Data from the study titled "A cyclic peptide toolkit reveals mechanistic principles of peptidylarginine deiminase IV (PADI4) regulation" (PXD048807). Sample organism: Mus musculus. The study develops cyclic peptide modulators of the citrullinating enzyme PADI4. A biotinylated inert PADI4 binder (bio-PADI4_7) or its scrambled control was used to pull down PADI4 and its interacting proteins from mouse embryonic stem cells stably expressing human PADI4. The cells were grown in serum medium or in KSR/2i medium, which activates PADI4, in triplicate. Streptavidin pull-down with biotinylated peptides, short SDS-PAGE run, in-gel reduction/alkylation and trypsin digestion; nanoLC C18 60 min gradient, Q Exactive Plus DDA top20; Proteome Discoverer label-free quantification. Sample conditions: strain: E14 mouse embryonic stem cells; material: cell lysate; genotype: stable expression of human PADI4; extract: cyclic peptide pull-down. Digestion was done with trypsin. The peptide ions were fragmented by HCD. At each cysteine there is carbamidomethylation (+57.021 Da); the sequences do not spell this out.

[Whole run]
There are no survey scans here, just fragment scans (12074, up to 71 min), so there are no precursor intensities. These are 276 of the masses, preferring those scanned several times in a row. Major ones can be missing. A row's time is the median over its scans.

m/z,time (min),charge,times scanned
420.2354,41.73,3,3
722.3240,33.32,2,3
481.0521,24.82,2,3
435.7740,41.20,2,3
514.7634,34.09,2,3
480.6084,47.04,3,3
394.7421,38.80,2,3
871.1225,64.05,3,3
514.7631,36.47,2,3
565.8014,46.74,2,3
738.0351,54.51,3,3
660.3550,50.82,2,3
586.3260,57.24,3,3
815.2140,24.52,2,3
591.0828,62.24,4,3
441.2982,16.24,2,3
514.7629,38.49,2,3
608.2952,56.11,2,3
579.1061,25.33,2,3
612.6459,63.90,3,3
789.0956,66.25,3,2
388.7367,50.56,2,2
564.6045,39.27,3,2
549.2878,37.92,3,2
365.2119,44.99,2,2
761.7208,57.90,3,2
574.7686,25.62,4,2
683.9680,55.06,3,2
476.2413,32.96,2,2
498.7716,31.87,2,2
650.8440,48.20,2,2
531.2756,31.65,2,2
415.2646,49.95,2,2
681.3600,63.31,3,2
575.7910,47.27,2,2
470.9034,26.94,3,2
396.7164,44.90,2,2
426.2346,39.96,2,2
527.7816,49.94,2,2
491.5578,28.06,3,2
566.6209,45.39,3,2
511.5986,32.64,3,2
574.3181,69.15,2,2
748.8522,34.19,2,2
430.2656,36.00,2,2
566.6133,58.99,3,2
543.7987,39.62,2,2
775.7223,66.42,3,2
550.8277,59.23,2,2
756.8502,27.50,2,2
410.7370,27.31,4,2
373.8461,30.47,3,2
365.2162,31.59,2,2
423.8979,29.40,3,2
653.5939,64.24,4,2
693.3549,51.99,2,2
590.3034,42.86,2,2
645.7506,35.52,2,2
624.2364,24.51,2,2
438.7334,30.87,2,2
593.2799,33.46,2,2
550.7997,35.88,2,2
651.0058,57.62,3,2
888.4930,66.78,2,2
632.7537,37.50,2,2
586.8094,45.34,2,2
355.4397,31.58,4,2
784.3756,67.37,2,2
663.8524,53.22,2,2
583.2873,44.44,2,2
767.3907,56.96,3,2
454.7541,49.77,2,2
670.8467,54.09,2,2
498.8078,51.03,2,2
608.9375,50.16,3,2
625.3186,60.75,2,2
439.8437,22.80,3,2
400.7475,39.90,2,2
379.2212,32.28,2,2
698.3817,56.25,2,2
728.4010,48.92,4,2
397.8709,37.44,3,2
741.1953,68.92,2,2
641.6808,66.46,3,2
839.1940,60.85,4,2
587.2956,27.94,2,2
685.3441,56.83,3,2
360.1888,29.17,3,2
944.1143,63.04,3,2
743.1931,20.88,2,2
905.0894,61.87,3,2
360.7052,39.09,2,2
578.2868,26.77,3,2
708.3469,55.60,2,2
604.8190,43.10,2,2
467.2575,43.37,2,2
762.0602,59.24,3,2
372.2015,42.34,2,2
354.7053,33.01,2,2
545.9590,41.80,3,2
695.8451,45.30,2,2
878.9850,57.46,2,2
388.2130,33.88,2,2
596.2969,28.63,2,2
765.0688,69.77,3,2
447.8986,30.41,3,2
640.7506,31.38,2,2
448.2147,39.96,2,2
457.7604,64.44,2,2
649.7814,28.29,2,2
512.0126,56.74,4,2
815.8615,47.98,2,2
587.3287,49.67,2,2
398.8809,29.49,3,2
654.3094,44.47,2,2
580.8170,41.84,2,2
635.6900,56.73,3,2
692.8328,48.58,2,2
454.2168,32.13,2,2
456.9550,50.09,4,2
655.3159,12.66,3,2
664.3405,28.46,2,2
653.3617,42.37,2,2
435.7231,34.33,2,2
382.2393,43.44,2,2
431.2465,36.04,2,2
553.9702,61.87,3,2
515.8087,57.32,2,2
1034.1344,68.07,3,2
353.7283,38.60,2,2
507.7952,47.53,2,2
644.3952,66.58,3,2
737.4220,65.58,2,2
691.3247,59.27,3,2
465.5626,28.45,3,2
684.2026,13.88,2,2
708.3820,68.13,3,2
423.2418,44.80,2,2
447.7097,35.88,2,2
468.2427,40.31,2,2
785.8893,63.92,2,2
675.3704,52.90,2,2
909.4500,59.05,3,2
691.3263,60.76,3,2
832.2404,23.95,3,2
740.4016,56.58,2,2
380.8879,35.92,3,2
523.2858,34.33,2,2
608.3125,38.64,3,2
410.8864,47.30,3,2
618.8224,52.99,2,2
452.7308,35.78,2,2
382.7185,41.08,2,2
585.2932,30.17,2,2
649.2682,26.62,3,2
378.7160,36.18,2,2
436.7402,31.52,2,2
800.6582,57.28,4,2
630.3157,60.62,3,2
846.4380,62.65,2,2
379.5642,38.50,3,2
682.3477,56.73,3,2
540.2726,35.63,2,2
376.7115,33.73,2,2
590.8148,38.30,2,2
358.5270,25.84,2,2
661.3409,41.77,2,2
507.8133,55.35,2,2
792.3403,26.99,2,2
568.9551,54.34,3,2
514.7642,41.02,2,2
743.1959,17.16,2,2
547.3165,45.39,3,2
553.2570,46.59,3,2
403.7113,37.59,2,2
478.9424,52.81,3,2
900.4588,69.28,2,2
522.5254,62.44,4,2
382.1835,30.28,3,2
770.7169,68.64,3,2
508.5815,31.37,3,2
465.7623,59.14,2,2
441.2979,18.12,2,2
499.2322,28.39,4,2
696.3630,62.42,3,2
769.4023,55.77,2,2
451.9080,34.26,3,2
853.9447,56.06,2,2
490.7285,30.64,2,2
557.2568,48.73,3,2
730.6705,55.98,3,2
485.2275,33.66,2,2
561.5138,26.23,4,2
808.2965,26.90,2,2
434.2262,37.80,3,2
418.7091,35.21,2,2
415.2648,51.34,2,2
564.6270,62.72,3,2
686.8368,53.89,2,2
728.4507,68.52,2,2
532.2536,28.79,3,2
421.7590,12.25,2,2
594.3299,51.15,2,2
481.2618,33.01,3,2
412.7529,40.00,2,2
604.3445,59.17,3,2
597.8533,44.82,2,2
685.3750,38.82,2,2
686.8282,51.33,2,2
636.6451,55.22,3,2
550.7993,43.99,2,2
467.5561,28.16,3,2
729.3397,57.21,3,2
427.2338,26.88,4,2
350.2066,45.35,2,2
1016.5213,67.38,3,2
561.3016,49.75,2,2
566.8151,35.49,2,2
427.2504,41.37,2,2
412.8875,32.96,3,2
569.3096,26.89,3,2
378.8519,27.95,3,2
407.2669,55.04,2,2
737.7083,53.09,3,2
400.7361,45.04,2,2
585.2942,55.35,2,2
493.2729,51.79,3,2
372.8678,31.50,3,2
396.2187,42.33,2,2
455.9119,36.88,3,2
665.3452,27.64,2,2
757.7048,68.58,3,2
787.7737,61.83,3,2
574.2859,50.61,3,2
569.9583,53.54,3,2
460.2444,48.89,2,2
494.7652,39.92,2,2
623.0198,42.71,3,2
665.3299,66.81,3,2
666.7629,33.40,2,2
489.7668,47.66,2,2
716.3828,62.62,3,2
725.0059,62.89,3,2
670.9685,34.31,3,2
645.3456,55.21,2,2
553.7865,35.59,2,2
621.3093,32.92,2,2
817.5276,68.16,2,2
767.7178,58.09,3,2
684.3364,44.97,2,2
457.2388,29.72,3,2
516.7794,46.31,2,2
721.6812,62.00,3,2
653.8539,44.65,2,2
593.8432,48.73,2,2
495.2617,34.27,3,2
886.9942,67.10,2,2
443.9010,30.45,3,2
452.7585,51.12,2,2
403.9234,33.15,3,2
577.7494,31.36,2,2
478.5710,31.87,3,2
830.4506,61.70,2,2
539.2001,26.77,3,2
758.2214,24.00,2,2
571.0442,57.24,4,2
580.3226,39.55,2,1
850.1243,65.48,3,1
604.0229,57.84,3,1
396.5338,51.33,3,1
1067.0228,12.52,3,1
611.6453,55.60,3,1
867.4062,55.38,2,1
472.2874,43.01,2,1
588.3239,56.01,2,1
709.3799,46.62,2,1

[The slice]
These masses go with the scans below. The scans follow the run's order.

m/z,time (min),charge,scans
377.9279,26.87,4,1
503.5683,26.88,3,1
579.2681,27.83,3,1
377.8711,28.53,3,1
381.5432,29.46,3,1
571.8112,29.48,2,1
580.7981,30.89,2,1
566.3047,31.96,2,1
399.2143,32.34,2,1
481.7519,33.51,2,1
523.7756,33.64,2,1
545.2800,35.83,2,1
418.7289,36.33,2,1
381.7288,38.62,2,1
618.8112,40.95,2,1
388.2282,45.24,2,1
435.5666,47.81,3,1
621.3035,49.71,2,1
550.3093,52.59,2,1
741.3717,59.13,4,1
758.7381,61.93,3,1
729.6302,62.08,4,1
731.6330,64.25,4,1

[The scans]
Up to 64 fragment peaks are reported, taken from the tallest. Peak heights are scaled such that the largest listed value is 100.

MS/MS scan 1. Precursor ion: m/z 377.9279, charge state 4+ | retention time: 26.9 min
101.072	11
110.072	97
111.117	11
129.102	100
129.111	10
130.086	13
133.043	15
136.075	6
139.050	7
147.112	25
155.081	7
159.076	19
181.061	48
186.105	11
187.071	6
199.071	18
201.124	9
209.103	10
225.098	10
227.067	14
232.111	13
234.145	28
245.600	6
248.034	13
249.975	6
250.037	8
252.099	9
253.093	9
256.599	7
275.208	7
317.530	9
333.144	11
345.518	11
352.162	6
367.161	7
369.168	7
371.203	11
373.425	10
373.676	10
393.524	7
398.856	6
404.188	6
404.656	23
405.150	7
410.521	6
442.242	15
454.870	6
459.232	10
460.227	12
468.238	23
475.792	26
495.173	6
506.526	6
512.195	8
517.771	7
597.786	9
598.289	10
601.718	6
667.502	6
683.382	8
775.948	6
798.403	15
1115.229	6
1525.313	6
Candidates:
- QDACVHDLQAHSK (99%)
Assignments: 147.112 -> y1; 234.145 -> y2; 371.203 -> y3; 186.105 -> y3 2+; 442.242 -> y4; 683.382 -> y6; 798.403 -> y7; 468.238 -> y8 2+; 517.771 -> y9 2+; 345.518 -> y9 3+; 597.786 -> y10 2+; 398.856 -> y10 3+; 454.870 -> b12 3+; 129.102 -> y1-H2O; 130.086 -> y1-NH3; 459.232 -> y8-H2O 2+; 227.067 -> b2-NH3; 404.656 -> b7-H2O 2+; 405.150 -> b7-NH3 2+; 101.072 -> a1; 373.425 -> precursor-H2O 4+; 373.676 -> precursor-NH3 4+; 159.076 -> int DA-CO; 187.071 -> int DA; 209.103 -> int AH; 225.098 -> int HS; 253.093 -> int HD; 352.162 -> int VHD; 512.195 -> int CVHD; 110.072 -> immonium H; 133.043 -> immonium C(cam); 598.289 -> y10 2+ isotope

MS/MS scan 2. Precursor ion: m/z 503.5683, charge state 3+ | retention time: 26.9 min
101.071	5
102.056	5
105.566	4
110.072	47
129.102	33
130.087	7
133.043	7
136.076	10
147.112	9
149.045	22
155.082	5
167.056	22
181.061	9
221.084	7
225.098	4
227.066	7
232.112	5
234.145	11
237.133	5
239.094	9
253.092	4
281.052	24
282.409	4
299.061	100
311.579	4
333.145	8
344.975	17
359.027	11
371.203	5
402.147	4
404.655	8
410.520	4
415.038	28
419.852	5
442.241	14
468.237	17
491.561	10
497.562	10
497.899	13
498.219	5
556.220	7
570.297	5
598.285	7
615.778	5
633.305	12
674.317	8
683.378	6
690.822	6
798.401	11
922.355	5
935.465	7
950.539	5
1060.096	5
The same neutral mass as scan 1, in a different charge state and at about the same time. Shared peaks include scan 1's y1, y2, y3, y4, y6, y7 and y8 2+.
Candidates:
- QDACVHDLQAHSK (99%)
Assignments: 147.112 -> y1; 234.145 -> y2; 371.203 -> y3; 442.241 -> y4; 570.297 -> y5; 683.378 -> y6; 798.401 -> y7; 935.465 -> y8; 468.237 -> y8 2+; 633.305 -> y11 2+; 690.822 -> y12 2+; 129.102 -> y1-H2O; 130.087 -> y1-NH3; 227.066 -> b2-NH3; 556.220 -> b5-H2O; 404.655 -> b7-H2O 2+; 101.071 -> a1; 497.562 -> precursor-H2O 3+; 497.899 -> precursor-NH3 3+; 110.072 -> immonium H; 133.043 -> immonium C(cam)

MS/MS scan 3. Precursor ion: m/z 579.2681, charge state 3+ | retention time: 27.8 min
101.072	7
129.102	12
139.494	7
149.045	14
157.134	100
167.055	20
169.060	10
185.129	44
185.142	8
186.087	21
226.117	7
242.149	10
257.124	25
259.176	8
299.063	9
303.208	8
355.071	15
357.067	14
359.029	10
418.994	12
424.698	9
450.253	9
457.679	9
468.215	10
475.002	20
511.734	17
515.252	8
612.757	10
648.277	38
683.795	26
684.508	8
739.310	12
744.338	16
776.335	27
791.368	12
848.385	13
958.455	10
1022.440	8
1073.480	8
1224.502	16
Candidates:
- ALGQAASDSSGPEDM(+15.99)KR (99%)
Assignments: 303.208 -> y2; 450.253 -> y3; 791.368 -> y6; 848.385 -> y7; 424.698 -> y7 2+; 468.215 -> y8 2+; 1022.440 -> y9; 511.734 -> y9 2+; 1224.502 -> y11; 612.757 -> y11 2+; 648.277 -> y12 2+; 683.795 -> y13 2+; 776.335 -> y15 2+; 185.129 -> b2; 242.149 -> b3; 958.455 -> y9-CH4SO; 1073.480 -> y10-CH4SO; 739.310 -> y14-NH3 2+; 744.338 -> y15-CH4SO 2+; 157.134 -> a2; 186.087 -> int GQ; 257.124 -> int GQA; 101.072 -> immonium Q

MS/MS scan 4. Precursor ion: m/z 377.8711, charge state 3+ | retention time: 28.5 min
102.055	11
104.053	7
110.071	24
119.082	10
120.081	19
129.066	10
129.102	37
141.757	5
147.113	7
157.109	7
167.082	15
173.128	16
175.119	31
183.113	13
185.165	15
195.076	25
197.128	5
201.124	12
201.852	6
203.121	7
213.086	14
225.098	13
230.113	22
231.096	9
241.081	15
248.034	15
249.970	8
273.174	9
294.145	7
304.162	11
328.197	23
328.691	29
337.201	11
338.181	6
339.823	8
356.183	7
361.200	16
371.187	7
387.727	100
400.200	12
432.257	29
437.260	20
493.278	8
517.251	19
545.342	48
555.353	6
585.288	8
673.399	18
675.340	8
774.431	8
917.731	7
Candidates:
- EEVTQLKER (99%)
Assignments: 175.119 -> y1; 304.162 -> y2; 432.257 -> y3; 545.342 -> y4; 273.174 -> y4 2+; 673.399 -> y5; 337.201 -> y5 2+; 387.727 -> y6 2+; 437.260 -> y7 2+; 157.109 -> y1-H2O; 328.197 -> y5-H2O 2+; 328.691 -> y5-NH3 2+; 241.081 -> b2-H2O; 102.055 -> a1; 231.096 -> a2; 173.128 -> int VT-CO; 183.113 -> int VT-H2O; 201.124 -> int VT; 230.113 -> int TQ

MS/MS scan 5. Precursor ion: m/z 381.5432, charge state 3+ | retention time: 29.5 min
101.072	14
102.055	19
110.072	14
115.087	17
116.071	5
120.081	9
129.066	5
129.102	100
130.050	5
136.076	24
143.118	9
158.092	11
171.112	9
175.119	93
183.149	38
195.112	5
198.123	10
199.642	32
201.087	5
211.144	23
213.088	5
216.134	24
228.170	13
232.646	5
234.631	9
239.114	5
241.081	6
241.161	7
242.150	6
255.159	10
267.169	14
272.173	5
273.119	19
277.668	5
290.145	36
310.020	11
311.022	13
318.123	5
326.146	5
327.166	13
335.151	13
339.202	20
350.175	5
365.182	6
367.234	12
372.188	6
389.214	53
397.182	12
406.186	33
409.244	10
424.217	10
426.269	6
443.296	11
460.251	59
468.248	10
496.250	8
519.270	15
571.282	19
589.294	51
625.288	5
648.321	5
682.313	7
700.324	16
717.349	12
Candidates:
- SKPLQEAVDR (95%)
Assignments: 175.119 -> y1; 290.145 -> y2; 389.214 -> y3; 195.112 -> y3 2+; 460.251 -> y4; 589.294 -> y5; 717.349 -> y6; 216.134 -> b2; 426.269 -> b4; 277.668 -> b5 2+; 158.092 -> y1-NH3; 273.119 -> y2-NH3; 372.188 -> y3-NH3; 571.282 -> y5-H2O; 700.324 -> y6-NH3; 350.175 -> y6-H2O 2+; 198.123 -> b2-H2O; 409.244 -> b4-NH3; 143.118 -> int AV-CO; 171.112 -> int AV; 183.149 -> int PL-CO; 201.087 -> int EA; 211.144 -> int PL; 242.150 -> int LQ; 339.202 -> int PLQ; 468.248 -> int PLQE; 101.072 -> immonium Q; 102.055 -> immonium E
Apparently also in the isolation window: STHAVELACR (3+, m/z 381.86): 326.146 -> b3; 335.151 -> y2; 397.182 -> b4; 406.186 -> y3; 496.250 -> b5; 519.270 -> y4

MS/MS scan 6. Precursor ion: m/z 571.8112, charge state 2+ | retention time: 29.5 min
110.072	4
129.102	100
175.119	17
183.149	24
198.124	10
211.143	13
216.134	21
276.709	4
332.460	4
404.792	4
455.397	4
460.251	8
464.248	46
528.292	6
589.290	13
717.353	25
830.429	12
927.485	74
The same neutral mass as scan 5, at another charge and at about the same time. Shared peaks include that scan's b2, y1, y4, y5 and y6.
Candidates:
- SKPLQEAVDR (99%)
Assignments: 175.119 -> y1; 460.251 -> y4; 589.290 -> y5; 717.353 -> y6; 830.429 -> y7; 927.485 -> y8; 464.248 -> y8 2+; 528.292 -> y9 2+; 216.134 -> b2; 198.124 -> b2-H2O; 183.149 -> int PL-CO; 211.143 -> int PL

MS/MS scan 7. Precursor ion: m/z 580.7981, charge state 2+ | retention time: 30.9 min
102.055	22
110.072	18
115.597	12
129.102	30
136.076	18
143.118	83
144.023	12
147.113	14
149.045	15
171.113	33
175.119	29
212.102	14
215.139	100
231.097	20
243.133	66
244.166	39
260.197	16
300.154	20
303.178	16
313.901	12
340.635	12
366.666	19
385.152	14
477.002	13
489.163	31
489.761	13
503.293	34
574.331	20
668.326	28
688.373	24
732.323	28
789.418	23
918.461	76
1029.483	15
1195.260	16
Candidates:
- LEETNASIQR (99%)
Assignments: 175.119 -> y1; 303.178 -> y2; 503.293 -> y4; 574.331 -> y5; 688.373 -> y6; 789.418 -> y7; 918.461 -> y8; 243.133 -> b2; 215.139 -> a2; 231.097 -> int ET; 102.055 -> immonium E

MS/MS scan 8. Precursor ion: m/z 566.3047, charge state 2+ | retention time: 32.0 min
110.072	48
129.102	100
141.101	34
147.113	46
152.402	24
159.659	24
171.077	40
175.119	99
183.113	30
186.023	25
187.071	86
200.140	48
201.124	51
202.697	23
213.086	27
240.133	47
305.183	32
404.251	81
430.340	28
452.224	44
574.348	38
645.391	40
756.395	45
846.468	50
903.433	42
Candidates:
- EGVSNAAVVSAK (99%)
Assignments: 147.113 -> y1; 305.183 -> y3; 404.251 -> y4; 645.391 -> y7; 846.468 -> y9; 187.071 -> b2; 129.102 -> y1-H2O; 200.140 -> y2-H2O; 201.124 -> y2-NH3

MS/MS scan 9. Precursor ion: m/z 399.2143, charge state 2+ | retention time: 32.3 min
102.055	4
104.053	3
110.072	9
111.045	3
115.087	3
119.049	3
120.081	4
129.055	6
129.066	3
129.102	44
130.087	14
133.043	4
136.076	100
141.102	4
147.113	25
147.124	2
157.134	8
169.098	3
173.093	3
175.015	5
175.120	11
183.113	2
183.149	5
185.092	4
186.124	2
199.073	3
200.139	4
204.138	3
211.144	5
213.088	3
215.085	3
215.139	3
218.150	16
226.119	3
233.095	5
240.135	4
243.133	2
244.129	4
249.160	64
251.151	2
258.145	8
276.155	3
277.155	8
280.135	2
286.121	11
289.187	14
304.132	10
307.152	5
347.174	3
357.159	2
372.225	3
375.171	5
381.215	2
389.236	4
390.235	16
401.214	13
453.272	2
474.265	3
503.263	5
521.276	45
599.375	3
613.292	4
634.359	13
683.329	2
Candidates:
- YIMTAAK (99%)
Assignments: 147.113 -> y1; 218.150 -> y2; 289.187 -> y3; 390.235 -> y4; 521.276 -> y5; 634.359 -> y6; 277.155 -> b2; 129.102 -> y1-H2O; 130.087 -> y1-NH3; 200.139 -> y2-H2O; 372.225 -> y4-H2O; 503.263 -> y5-H2O; 249.160 -> a2; 173.093 -> int TA; 215.085 -> int MT-H2O; 226.119 -> int TAA-H2O; 233.095 -> int MT; 244.129 -> int TAA; 286.121 -> int MTA-H2O; 304.132 -> int MTA; 375.171 -> int MTAA; 104.053 -> immonium M; 136.076 -> immonium Y

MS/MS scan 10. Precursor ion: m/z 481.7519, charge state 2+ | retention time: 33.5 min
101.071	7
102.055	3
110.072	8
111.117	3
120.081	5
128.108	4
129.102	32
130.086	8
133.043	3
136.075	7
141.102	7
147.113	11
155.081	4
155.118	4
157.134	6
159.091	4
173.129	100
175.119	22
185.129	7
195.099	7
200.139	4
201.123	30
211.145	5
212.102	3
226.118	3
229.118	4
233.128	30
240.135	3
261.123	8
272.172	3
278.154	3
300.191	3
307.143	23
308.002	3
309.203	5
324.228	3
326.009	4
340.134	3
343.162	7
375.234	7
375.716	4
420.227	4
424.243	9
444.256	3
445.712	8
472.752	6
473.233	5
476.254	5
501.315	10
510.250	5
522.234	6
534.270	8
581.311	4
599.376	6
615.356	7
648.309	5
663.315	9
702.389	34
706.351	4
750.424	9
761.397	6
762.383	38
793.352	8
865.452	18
Candidates:
- TVVENICK (99%)
Assignments: 147.113 -> y1; 307.143 -> y2; 420.227 -> y3; 534.270 -> y4; 663.315 -> y5; 762.383 -> y6; 201.123 -> b2; 300.191 -> b3; 129.102 -> y1-H2O; 130.086 -> y1-NH3; 173.129 -> a2; 472.752 -> precursor-H2O 2+; 343.162 -> int VEN; 102.055 -> immonium E; 133.043 -> immonium C(cam)

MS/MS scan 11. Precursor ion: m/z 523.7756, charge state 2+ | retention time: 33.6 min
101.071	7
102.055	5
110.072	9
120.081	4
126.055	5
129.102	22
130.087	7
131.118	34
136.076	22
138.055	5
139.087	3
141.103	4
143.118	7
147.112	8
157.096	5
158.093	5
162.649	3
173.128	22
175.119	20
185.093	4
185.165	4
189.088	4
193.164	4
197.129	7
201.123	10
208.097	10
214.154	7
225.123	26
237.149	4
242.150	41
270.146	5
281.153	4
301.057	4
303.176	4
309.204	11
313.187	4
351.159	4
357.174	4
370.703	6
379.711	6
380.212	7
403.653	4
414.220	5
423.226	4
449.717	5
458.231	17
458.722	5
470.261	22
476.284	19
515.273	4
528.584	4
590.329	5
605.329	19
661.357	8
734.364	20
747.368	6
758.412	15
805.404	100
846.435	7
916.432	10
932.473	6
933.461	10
Candidates:
- LQAEETSLR (99%)
Assignments: 175.119 -> y1; 476.284 -> y4; 605.329 -> y5; 734.364 -> y6; 805.404 -> y7; 933.461 -> y8; 242.150 -> b2; 313.187 -> b3; 158.093 -> y1-NH3; 916.432 -> y8-NH3; 458.231 -> y8-H2O 2+; 458.722 -> y8-NH3 2+; 225.123 -> b2-NH3; 214.154 -> a2; 515.273 -> precursor-NH3 2+; 173.128 -> int SL-CO; 189.088 -> int TS; 201.123 -> int SL; 101.071 -> immonium Q; 102.055 -> immonium E

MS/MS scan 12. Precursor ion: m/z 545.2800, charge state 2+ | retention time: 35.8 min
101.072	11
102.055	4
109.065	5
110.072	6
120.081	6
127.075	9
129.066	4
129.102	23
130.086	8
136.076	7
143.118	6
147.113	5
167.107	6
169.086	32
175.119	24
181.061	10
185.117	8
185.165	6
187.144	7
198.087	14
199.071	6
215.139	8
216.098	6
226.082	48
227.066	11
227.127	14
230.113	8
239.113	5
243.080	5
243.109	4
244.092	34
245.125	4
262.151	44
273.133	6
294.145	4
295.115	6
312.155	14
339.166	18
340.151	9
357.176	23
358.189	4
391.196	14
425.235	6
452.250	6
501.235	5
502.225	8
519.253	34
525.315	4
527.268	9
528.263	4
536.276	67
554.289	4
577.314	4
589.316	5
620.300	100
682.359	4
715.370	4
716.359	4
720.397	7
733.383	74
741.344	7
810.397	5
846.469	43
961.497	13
Candidates:
- QDILTQESR (99%)
Assignments: 175.119 -> y1; 262.151 -> y2; 391.196 -> y3; 519.253 -> y4; 620.300 -> y5; 733.383 -> y6; 846.469 -> y7; 961.497 -> y8; 244.092 -> b2; 357.176 -> b3; 245.125 -> y2-NH3; 502.225 -> y4-NH3; 715.370 -> y6-H2O; 716.359 -> y6-NH3; 358.189 -> y6-H2O 2+; 226.082 -> b2-H2O; 227.066 -> b2-NH3; 339.166 -> b3-H2O; 340.151 -> b3-NH3; 452.250 -> b4-H2O; 810.397 -> b7-H2O; 101.072 -> a1; 216.098 -> a2; 536.276 -> precursor-H2O 2+; 187.144 -> int LT-CO; 215.139 -> int LT; 230.113 -> int TQ; 102.055 -> immonium E

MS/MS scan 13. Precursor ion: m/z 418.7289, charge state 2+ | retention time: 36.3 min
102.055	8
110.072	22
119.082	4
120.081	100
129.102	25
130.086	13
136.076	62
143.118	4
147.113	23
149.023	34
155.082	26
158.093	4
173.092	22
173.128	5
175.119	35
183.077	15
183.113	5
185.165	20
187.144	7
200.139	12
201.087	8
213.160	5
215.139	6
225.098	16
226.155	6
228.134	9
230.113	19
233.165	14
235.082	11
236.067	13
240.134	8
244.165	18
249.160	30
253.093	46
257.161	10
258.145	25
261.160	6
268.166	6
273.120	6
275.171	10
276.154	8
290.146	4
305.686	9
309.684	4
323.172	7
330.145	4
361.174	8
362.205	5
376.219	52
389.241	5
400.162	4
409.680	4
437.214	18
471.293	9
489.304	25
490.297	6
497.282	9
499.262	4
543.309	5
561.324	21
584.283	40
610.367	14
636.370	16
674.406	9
Candidates:
- EAFLTQK (99%)
Assignments: 147.113 -> y1; 275.171 -> y2; 376.219 -> y3; 489.304 -> y4; 636.370 -> y5; 201.087 -> b2; 129.102 -> y1-H2O; 130.086 -> y1-NH3; 257.161 -> y2-H2O; 258.145 -> y2-NH3; 471.293 -> y4-H2O; 309.684 -> y5-H2O 2+; 183.077 -> b2-H2O; 330.145 -> b3-H2O; 102.055 -> a1; 173.092 -> a2; 362.205 -> int FLT; 120.081 -> immonium F

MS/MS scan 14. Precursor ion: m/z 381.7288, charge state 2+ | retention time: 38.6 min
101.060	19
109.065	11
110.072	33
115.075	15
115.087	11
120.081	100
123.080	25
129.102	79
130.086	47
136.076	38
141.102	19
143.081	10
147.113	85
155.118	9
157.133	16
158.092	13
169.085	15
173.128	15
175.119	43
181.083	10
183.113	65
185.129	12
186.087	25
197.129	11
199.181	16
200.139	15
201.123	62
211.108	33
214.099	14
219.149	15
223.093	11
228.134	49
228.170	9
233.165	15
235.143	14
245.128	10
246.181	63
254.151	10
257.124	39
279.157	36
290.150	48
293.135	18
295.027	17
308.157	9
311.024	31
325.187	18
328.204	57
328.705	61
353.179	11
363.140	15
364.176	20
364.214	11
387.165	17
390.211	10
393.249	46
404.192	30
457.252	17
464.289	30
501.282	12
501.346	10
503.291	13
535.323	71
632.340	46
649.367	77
Candidates:
- LNAAFVK (99%)
Assignments: 147.113 -> y1; 246.181 -> y2; 393.249 -> y3; 464.289 -> y4; 535.323 -> y5; 649.367 -> y6; 325.187 -> y6 2+; 228.134 -> b2; 129.102 -> y1-H2O; 130.086 -> y1-NH3; 228.170 -> y2-H2O; 632.340 -> y6-NH3; 211.108 -> b2-NH3; 353.179 -> b4-NH3; 200.139 -> a2; 257.124 -> int NAA; 290.150 -> int AAF; 404.192 -> int NAAF; 120.081 -> immonium F

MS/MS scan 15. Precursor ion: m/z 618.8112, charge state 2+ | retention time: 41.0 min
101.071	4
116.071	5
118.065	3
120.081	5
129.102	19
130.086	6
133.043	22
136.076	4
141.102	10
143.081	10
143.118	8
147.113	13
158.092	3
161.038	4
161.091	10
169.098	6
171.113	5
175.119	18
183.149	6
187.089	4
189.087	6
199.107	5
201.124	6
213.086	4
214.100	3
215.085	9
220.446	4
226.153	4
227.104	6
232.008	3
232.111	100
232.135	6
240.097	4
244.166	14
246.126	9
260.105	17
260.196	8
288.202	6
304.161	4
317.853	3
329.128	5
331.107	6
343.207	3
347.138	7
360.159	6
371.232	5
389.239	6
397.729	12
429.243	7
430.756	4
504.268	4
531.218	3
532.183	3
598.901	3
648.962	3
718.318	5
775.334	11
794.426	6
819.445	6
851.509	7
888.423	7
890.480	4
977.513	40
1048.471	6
Candidates:
- CVSATESIEIK (99%)
Assignments: 147.113 -> y1; 260.196 -> y2; 389.239 -> y3; 819.445 -> y7; 890.480 -> y8; 977.513 -> y9; 260.105 -> b2; 347.138 -> b3; 129.102 -> y1-H2O; 130.086 -> y1-NH3; 371.232 -> y3-H2O; 329.128 -> b3-H2O; 133.043 -> a1; 232.111 -> a2; 201.124 -> int SI

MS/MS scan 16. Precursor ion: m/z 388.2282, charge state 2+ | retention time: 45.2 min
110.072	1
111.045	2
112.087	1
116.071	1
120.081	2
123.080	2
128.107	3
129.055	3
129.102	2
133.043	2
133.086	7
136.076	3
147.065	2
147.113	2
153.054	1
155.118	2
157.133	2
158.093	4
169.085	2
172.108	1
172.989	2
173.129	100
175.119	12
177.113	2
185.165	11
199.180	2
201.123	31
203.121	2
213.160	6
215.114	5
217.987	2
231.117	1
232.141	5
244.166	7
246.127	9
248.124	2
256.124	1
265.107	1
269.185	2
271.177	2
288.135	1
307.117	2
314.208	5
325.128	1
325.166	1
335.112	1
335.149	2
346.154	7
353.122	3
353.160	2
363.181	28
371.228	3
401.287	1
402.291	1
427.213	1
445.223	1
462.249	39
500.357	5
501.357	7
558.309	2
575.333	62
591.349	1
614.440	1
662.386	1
Candidates:
- SLLVMGR (99%)
Assignments: 175.119 -> y1; 232.141 -> y2; 363.181 -> y3; 462.249 -> y4; 575.333 -> y5; 201.123 -> b2; 314.208 -> b3; 158.093 -> y1-NH3; 215.114 -> y2-NH3; 346.154 -> y3-NH3; 445.223 -> y4-NH3; 558.309 -> y5-NH3; 173.129 -> a2; 185.165 -> int LV-CO; 203.121 -> int VM-CO; 213.160 -> int LV; 231.117 -> int VM; 112.087 -> immonium R-NH3

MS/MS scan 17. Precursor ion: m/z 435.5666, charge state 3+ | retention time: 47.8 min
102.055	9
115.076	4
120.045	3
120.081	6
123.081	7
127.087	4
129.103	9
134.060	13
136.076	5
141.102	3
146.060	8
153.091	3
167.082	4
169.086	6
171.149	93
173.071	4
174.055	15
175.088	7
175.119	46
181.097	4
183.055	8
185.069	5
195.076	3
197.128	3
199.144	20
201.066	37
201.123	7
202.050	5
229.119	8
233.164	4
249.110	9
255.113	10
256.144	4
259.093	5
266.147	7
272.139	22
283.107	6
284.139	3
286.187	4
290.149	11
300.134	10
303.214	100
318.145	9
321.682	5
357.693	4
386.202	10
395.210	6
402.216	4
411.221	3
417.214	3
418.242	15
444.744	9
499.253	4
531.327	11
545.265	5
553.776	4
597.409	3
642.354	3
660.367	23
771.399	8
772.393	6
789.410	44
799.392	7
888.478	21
Candidates:
- VVDTIDQLVM(+15.99)R (65%)
- something else (35%)
Assignments: 175.119 -> y1; 553.776 -> y9 2+; 199.144 -> b2; 771.399 -> b7; 545.265 -> y9-NH3 2+; 171.149 -> a2

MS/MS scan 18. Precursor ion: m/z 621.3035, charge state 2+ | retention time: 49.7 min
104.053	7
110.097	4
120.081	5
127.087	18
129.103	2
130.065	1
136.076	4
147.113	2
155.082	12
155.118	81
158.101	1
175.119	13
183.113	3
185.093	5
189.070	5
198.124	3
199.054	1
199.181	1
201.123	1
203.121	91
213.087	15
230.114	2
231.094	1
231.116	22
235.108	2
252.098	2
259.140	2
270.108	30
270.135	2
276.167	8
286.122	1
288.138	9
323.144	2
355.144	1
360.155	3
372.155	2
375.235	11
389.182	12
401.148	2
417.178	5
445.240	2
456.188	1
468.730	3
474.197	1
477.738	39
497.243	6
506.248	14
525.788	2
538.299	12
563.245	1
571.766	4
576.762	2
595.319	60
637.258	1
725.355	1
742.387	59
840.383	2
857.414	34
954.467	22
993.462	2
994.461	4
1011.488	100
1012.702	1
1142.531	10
Candidates:
- VMGPN(+0.98)FGYVTR (99%)
Assignments: 175.119 -> y1; 276.167 -> y2; 375.235 -> y3; 538.299 -> y4; 595.319 -> y5; 742.387 -> y6; 857.414 -> y7; 954.467 -> y8; 477.738 -> y8 2+; 1011.488 -> y9; 506.248 -> y9 2+; 1142.531 -> y10; 571.766 -> y10 2+; 231.116 -> b2; 288.138 -> b3; 259.140 -> y2-NH3; 725.355 -> y6-NH3; 840.383 -> y7-NH3; 468.730 -> y8-H2O 2+; 994.461 -> y9-NH3; 497.243 -> y9-H2O 2+; 203.121 -> a2; 127.087 -> int GP-CO; 155.082 -> int GP; 183.113 -> int VT-H2O; 185.093 -> int PN(+0.98)-CO; 189.070 -> int MG; 201.123 -> int VT; 213.087 -> int PN(+0.98); 270.108 -> int GPN(+0.98); 286.122 -> int MGP; 360.155 -> int PN(+0.98)F; 401.148 -> int MGPN(+0.98); 417.178 -> int GPN(+0.98)F; 104.053 -> immonium M; 120.081 -> immonium F; 136.076 -> immonium Y

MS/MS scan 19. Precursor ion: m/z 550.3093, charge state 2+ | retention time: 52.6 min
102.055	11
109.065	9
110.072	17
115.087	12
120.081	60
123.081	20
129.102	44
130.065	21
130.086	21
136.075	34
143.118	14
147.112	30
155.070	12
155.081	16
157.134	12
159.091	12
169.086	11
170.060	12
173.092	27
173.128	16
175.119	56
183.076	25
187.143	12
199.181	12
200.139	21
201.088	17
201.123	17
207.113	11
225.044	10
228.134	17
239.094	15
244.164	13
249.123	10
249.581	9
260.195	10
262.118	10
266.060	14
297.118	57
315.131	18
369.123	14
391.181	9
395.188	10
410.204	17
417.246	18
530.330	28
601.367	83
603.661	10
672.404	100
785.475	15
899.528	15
Candidates:
- EANLAAIIER (99%)
Assignments: 175.119 -> y1; 417.246 -> y3; 530.330 -> y4; 601.367 -> y5; 672.404 -> y6; 899.528 -> y8; 201.088 -> b2; 315.131 -> b3; 183.076 -> b2-H2O; 297.118 -> b3-H2O; 410.204 -> b4-H2O; 102.055 -> a1; 173.092 -> a2; 200.139 -> int NL-CO; 228.134 -> int NL

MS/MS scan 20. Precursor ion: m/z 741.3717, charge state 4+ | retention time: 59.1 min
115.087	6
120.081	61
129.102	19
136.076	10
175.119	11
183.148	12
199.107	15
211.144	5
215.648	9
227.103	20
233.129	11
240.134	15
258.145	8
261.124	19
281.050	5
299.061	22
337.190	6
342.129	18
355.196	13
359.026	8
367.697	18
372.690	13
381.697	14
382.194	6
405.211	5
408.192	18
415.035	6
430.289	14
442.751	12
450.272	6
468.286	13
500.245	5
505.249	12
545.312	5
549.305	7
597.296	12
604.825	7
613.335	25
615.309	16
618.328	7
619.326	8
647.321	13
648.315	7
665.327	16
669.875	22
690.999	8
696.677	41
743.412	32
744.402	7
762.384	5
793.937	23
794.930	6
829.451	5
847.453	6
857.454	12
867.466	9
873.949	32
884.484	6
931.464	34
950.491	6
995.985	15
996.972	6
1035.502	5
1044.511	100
Candidates:
- EKPYFPIPEDCTFIQNVPLEDRVR (99%)
Assignments: 175.119 -> y1; 430.289 -> y3; 215.648 -> y3 2+; 545.312 -> y4; 884.484 -> y7; 442.751 -> y7 2+; 549.305 -> y9 2+; 613.335 -> y10 2+; 669.875 -> y11 2+; 743.412 -> y12 2+; 793.937 -> y13 2+; 873.949 -> y14 2+; 931.464 -> y15 2+; 995.985 -> y16 2+; 1044.511 -> y17 2+; 696.677 -> y17 3+; 258.145 -> b2; 355.196 -> b3; 665.327 -> b5; 762.384 -> b6; 381.697 -> b6 2+; 867.466 -> y7-NH3; 604.825 -> y10-NH3 2+; 1035.502 -> y17-H2O 2+; 240.134 -> b2-H2O; 337.190 -> b3-H2O; 500.245 -> b4-H2O; 647.321 -> b5-H2O; 372.690 -> b6-H2O 2+; 857.454 -> b7-H2O; 183.148 -> int PI-CO; 199.107 -> int PE-CO; 211.144 -> int PI; 227.103 -> int PE; 233.129 -> int PY-CO; 261.124 -> int PY; 342.129 -> int PED; 408.192 -> int PYF; 618.328 -> int PYFPI; 120.081 -> immonium F; 136.076 -> immonium Y

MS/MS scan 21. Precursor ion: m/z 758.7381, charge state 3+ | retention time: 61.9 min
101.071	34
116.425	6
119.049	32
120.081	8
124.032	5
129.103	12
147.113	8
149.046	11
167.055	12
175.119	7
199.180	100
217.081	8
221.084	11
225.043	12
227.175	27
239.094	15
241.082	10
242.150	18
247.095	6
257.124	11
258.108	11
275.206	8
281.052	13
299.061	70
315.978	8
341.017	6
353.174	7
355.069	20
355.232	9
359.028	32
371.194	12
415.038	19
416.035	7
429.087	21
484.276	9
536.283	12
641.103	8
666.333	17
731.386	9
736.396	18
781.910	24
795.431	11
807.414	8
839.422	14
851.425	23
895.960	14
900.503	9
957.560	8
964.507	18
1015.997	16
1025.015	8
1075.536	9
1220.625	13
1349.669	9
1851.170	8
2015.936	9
Candidates:
- LLQELDTLQQQLDSLNM(+15.99)KK (99%)
Assignments: 147.113 -> y1; 275.206 -> y2; 536.283 -> y4; 736.396 -> y6; 851.425 -> y7; 964.507 -> y8; 1220.625 -> y10; 731.386 -> y12 2+; 781.910 -> y13 2+; 839.422 -> y14 2+; 895.960 -> y15 2+; 227.175 -> b2; 355.232 -> b3; 484.276 -> b4; 129.103 -> y1-H2O; 1075.536 -> y9-NH3; 666.333 -> y11-NH3 2+; 1015.997 -> y17-NH3 2+; 199.180 -> a2; 217.081 -> int DT; 242.150 -> int LQ; 257.124 -> int QQ; 258.108 -> int QE; 101.071 -> immonium Q

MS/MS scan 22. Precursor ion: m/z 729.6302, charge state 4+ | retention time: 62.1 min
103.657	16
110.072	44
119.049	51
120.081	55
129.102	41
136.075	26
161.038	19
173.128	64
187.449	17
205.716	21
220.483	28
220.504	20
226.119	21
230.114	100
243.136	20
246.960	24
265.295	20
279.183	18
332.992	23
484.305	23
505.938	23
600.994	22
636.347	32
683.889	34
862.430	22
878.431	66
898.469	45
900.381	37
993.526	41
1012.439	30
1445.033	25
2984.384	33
Candidates: none found

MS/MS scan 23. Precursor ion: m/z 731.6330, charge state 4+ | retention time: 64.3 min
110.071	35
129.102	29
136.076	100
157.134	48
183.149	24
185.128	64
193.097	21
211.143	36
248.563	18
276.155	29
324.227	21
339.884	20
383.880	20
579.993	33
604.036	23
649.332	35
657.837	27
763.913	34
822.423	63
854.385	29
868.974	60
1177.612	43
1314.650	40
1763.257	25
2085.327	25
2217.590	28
Candidates:
- LAVIHCAGYSDPILVHTLW(+31.99)QDIIEK (25%)
- something else (75%)
Assignments: 276.155 -> y2; 1177.612 -> y9; 1314.650 -> y10; 657.837 -> y10 2+; 763.913 -> y12 2+; 868.974 -> y14 2+; 185.128 -> b2; 822.423 -> b8; 129.102 -> y1-H2O; 649.332 -> y10-NH3 2+; 157.134 -> a2; 183.149 -> int PI-CO; 211.143 -> int PI; 324.227 -> int PIL; 110.071 -> immonium H; 136.076 -> immonium Y

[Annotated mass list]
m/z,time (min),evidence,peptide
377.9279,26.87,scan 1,QDACVHDLQAHSK
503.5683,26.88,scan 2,QDACVHDLQAHSK
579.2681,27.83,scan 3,ALGQAASDSSGPEDM(+15.99)KR
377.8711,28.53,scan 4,EEVTQLKER
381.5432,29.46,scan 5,SKPLQEAVDR
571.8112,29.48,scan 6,SKPLQEAVDR
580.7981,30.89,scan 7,LEETNASIQR
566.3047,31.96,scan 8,EGVSNAAVVSAK
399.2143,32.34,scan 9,YIMTAAK
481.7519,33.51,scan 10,TVVENICK
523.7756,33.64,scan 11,LQAEETSLR
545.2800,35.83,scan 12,QDILTQESR
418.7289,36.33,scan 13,EAFLTQK
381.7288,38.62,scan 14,LNAAFVK
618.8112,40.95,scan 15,CVSATESIEIK
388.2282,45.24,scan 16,SLLVMGR
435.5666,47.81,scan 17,VVDTIDQLVM(+15.99)R (uncertain)
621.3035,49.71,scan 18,VMGPN(+0.98)FGYVTR
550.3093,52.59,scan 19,EANLAAIIER
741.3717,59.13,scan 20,EKPYFPIPEDCTFIQNVPLEDRVR
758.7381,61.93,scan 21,LLQELDTLQQQLDSLNM(+15.99)KK
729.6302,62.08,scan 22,unknown
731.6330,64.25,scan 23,LAVIHCAGYSDPILVHTLW(+31.99)QDIIEK (only a guess)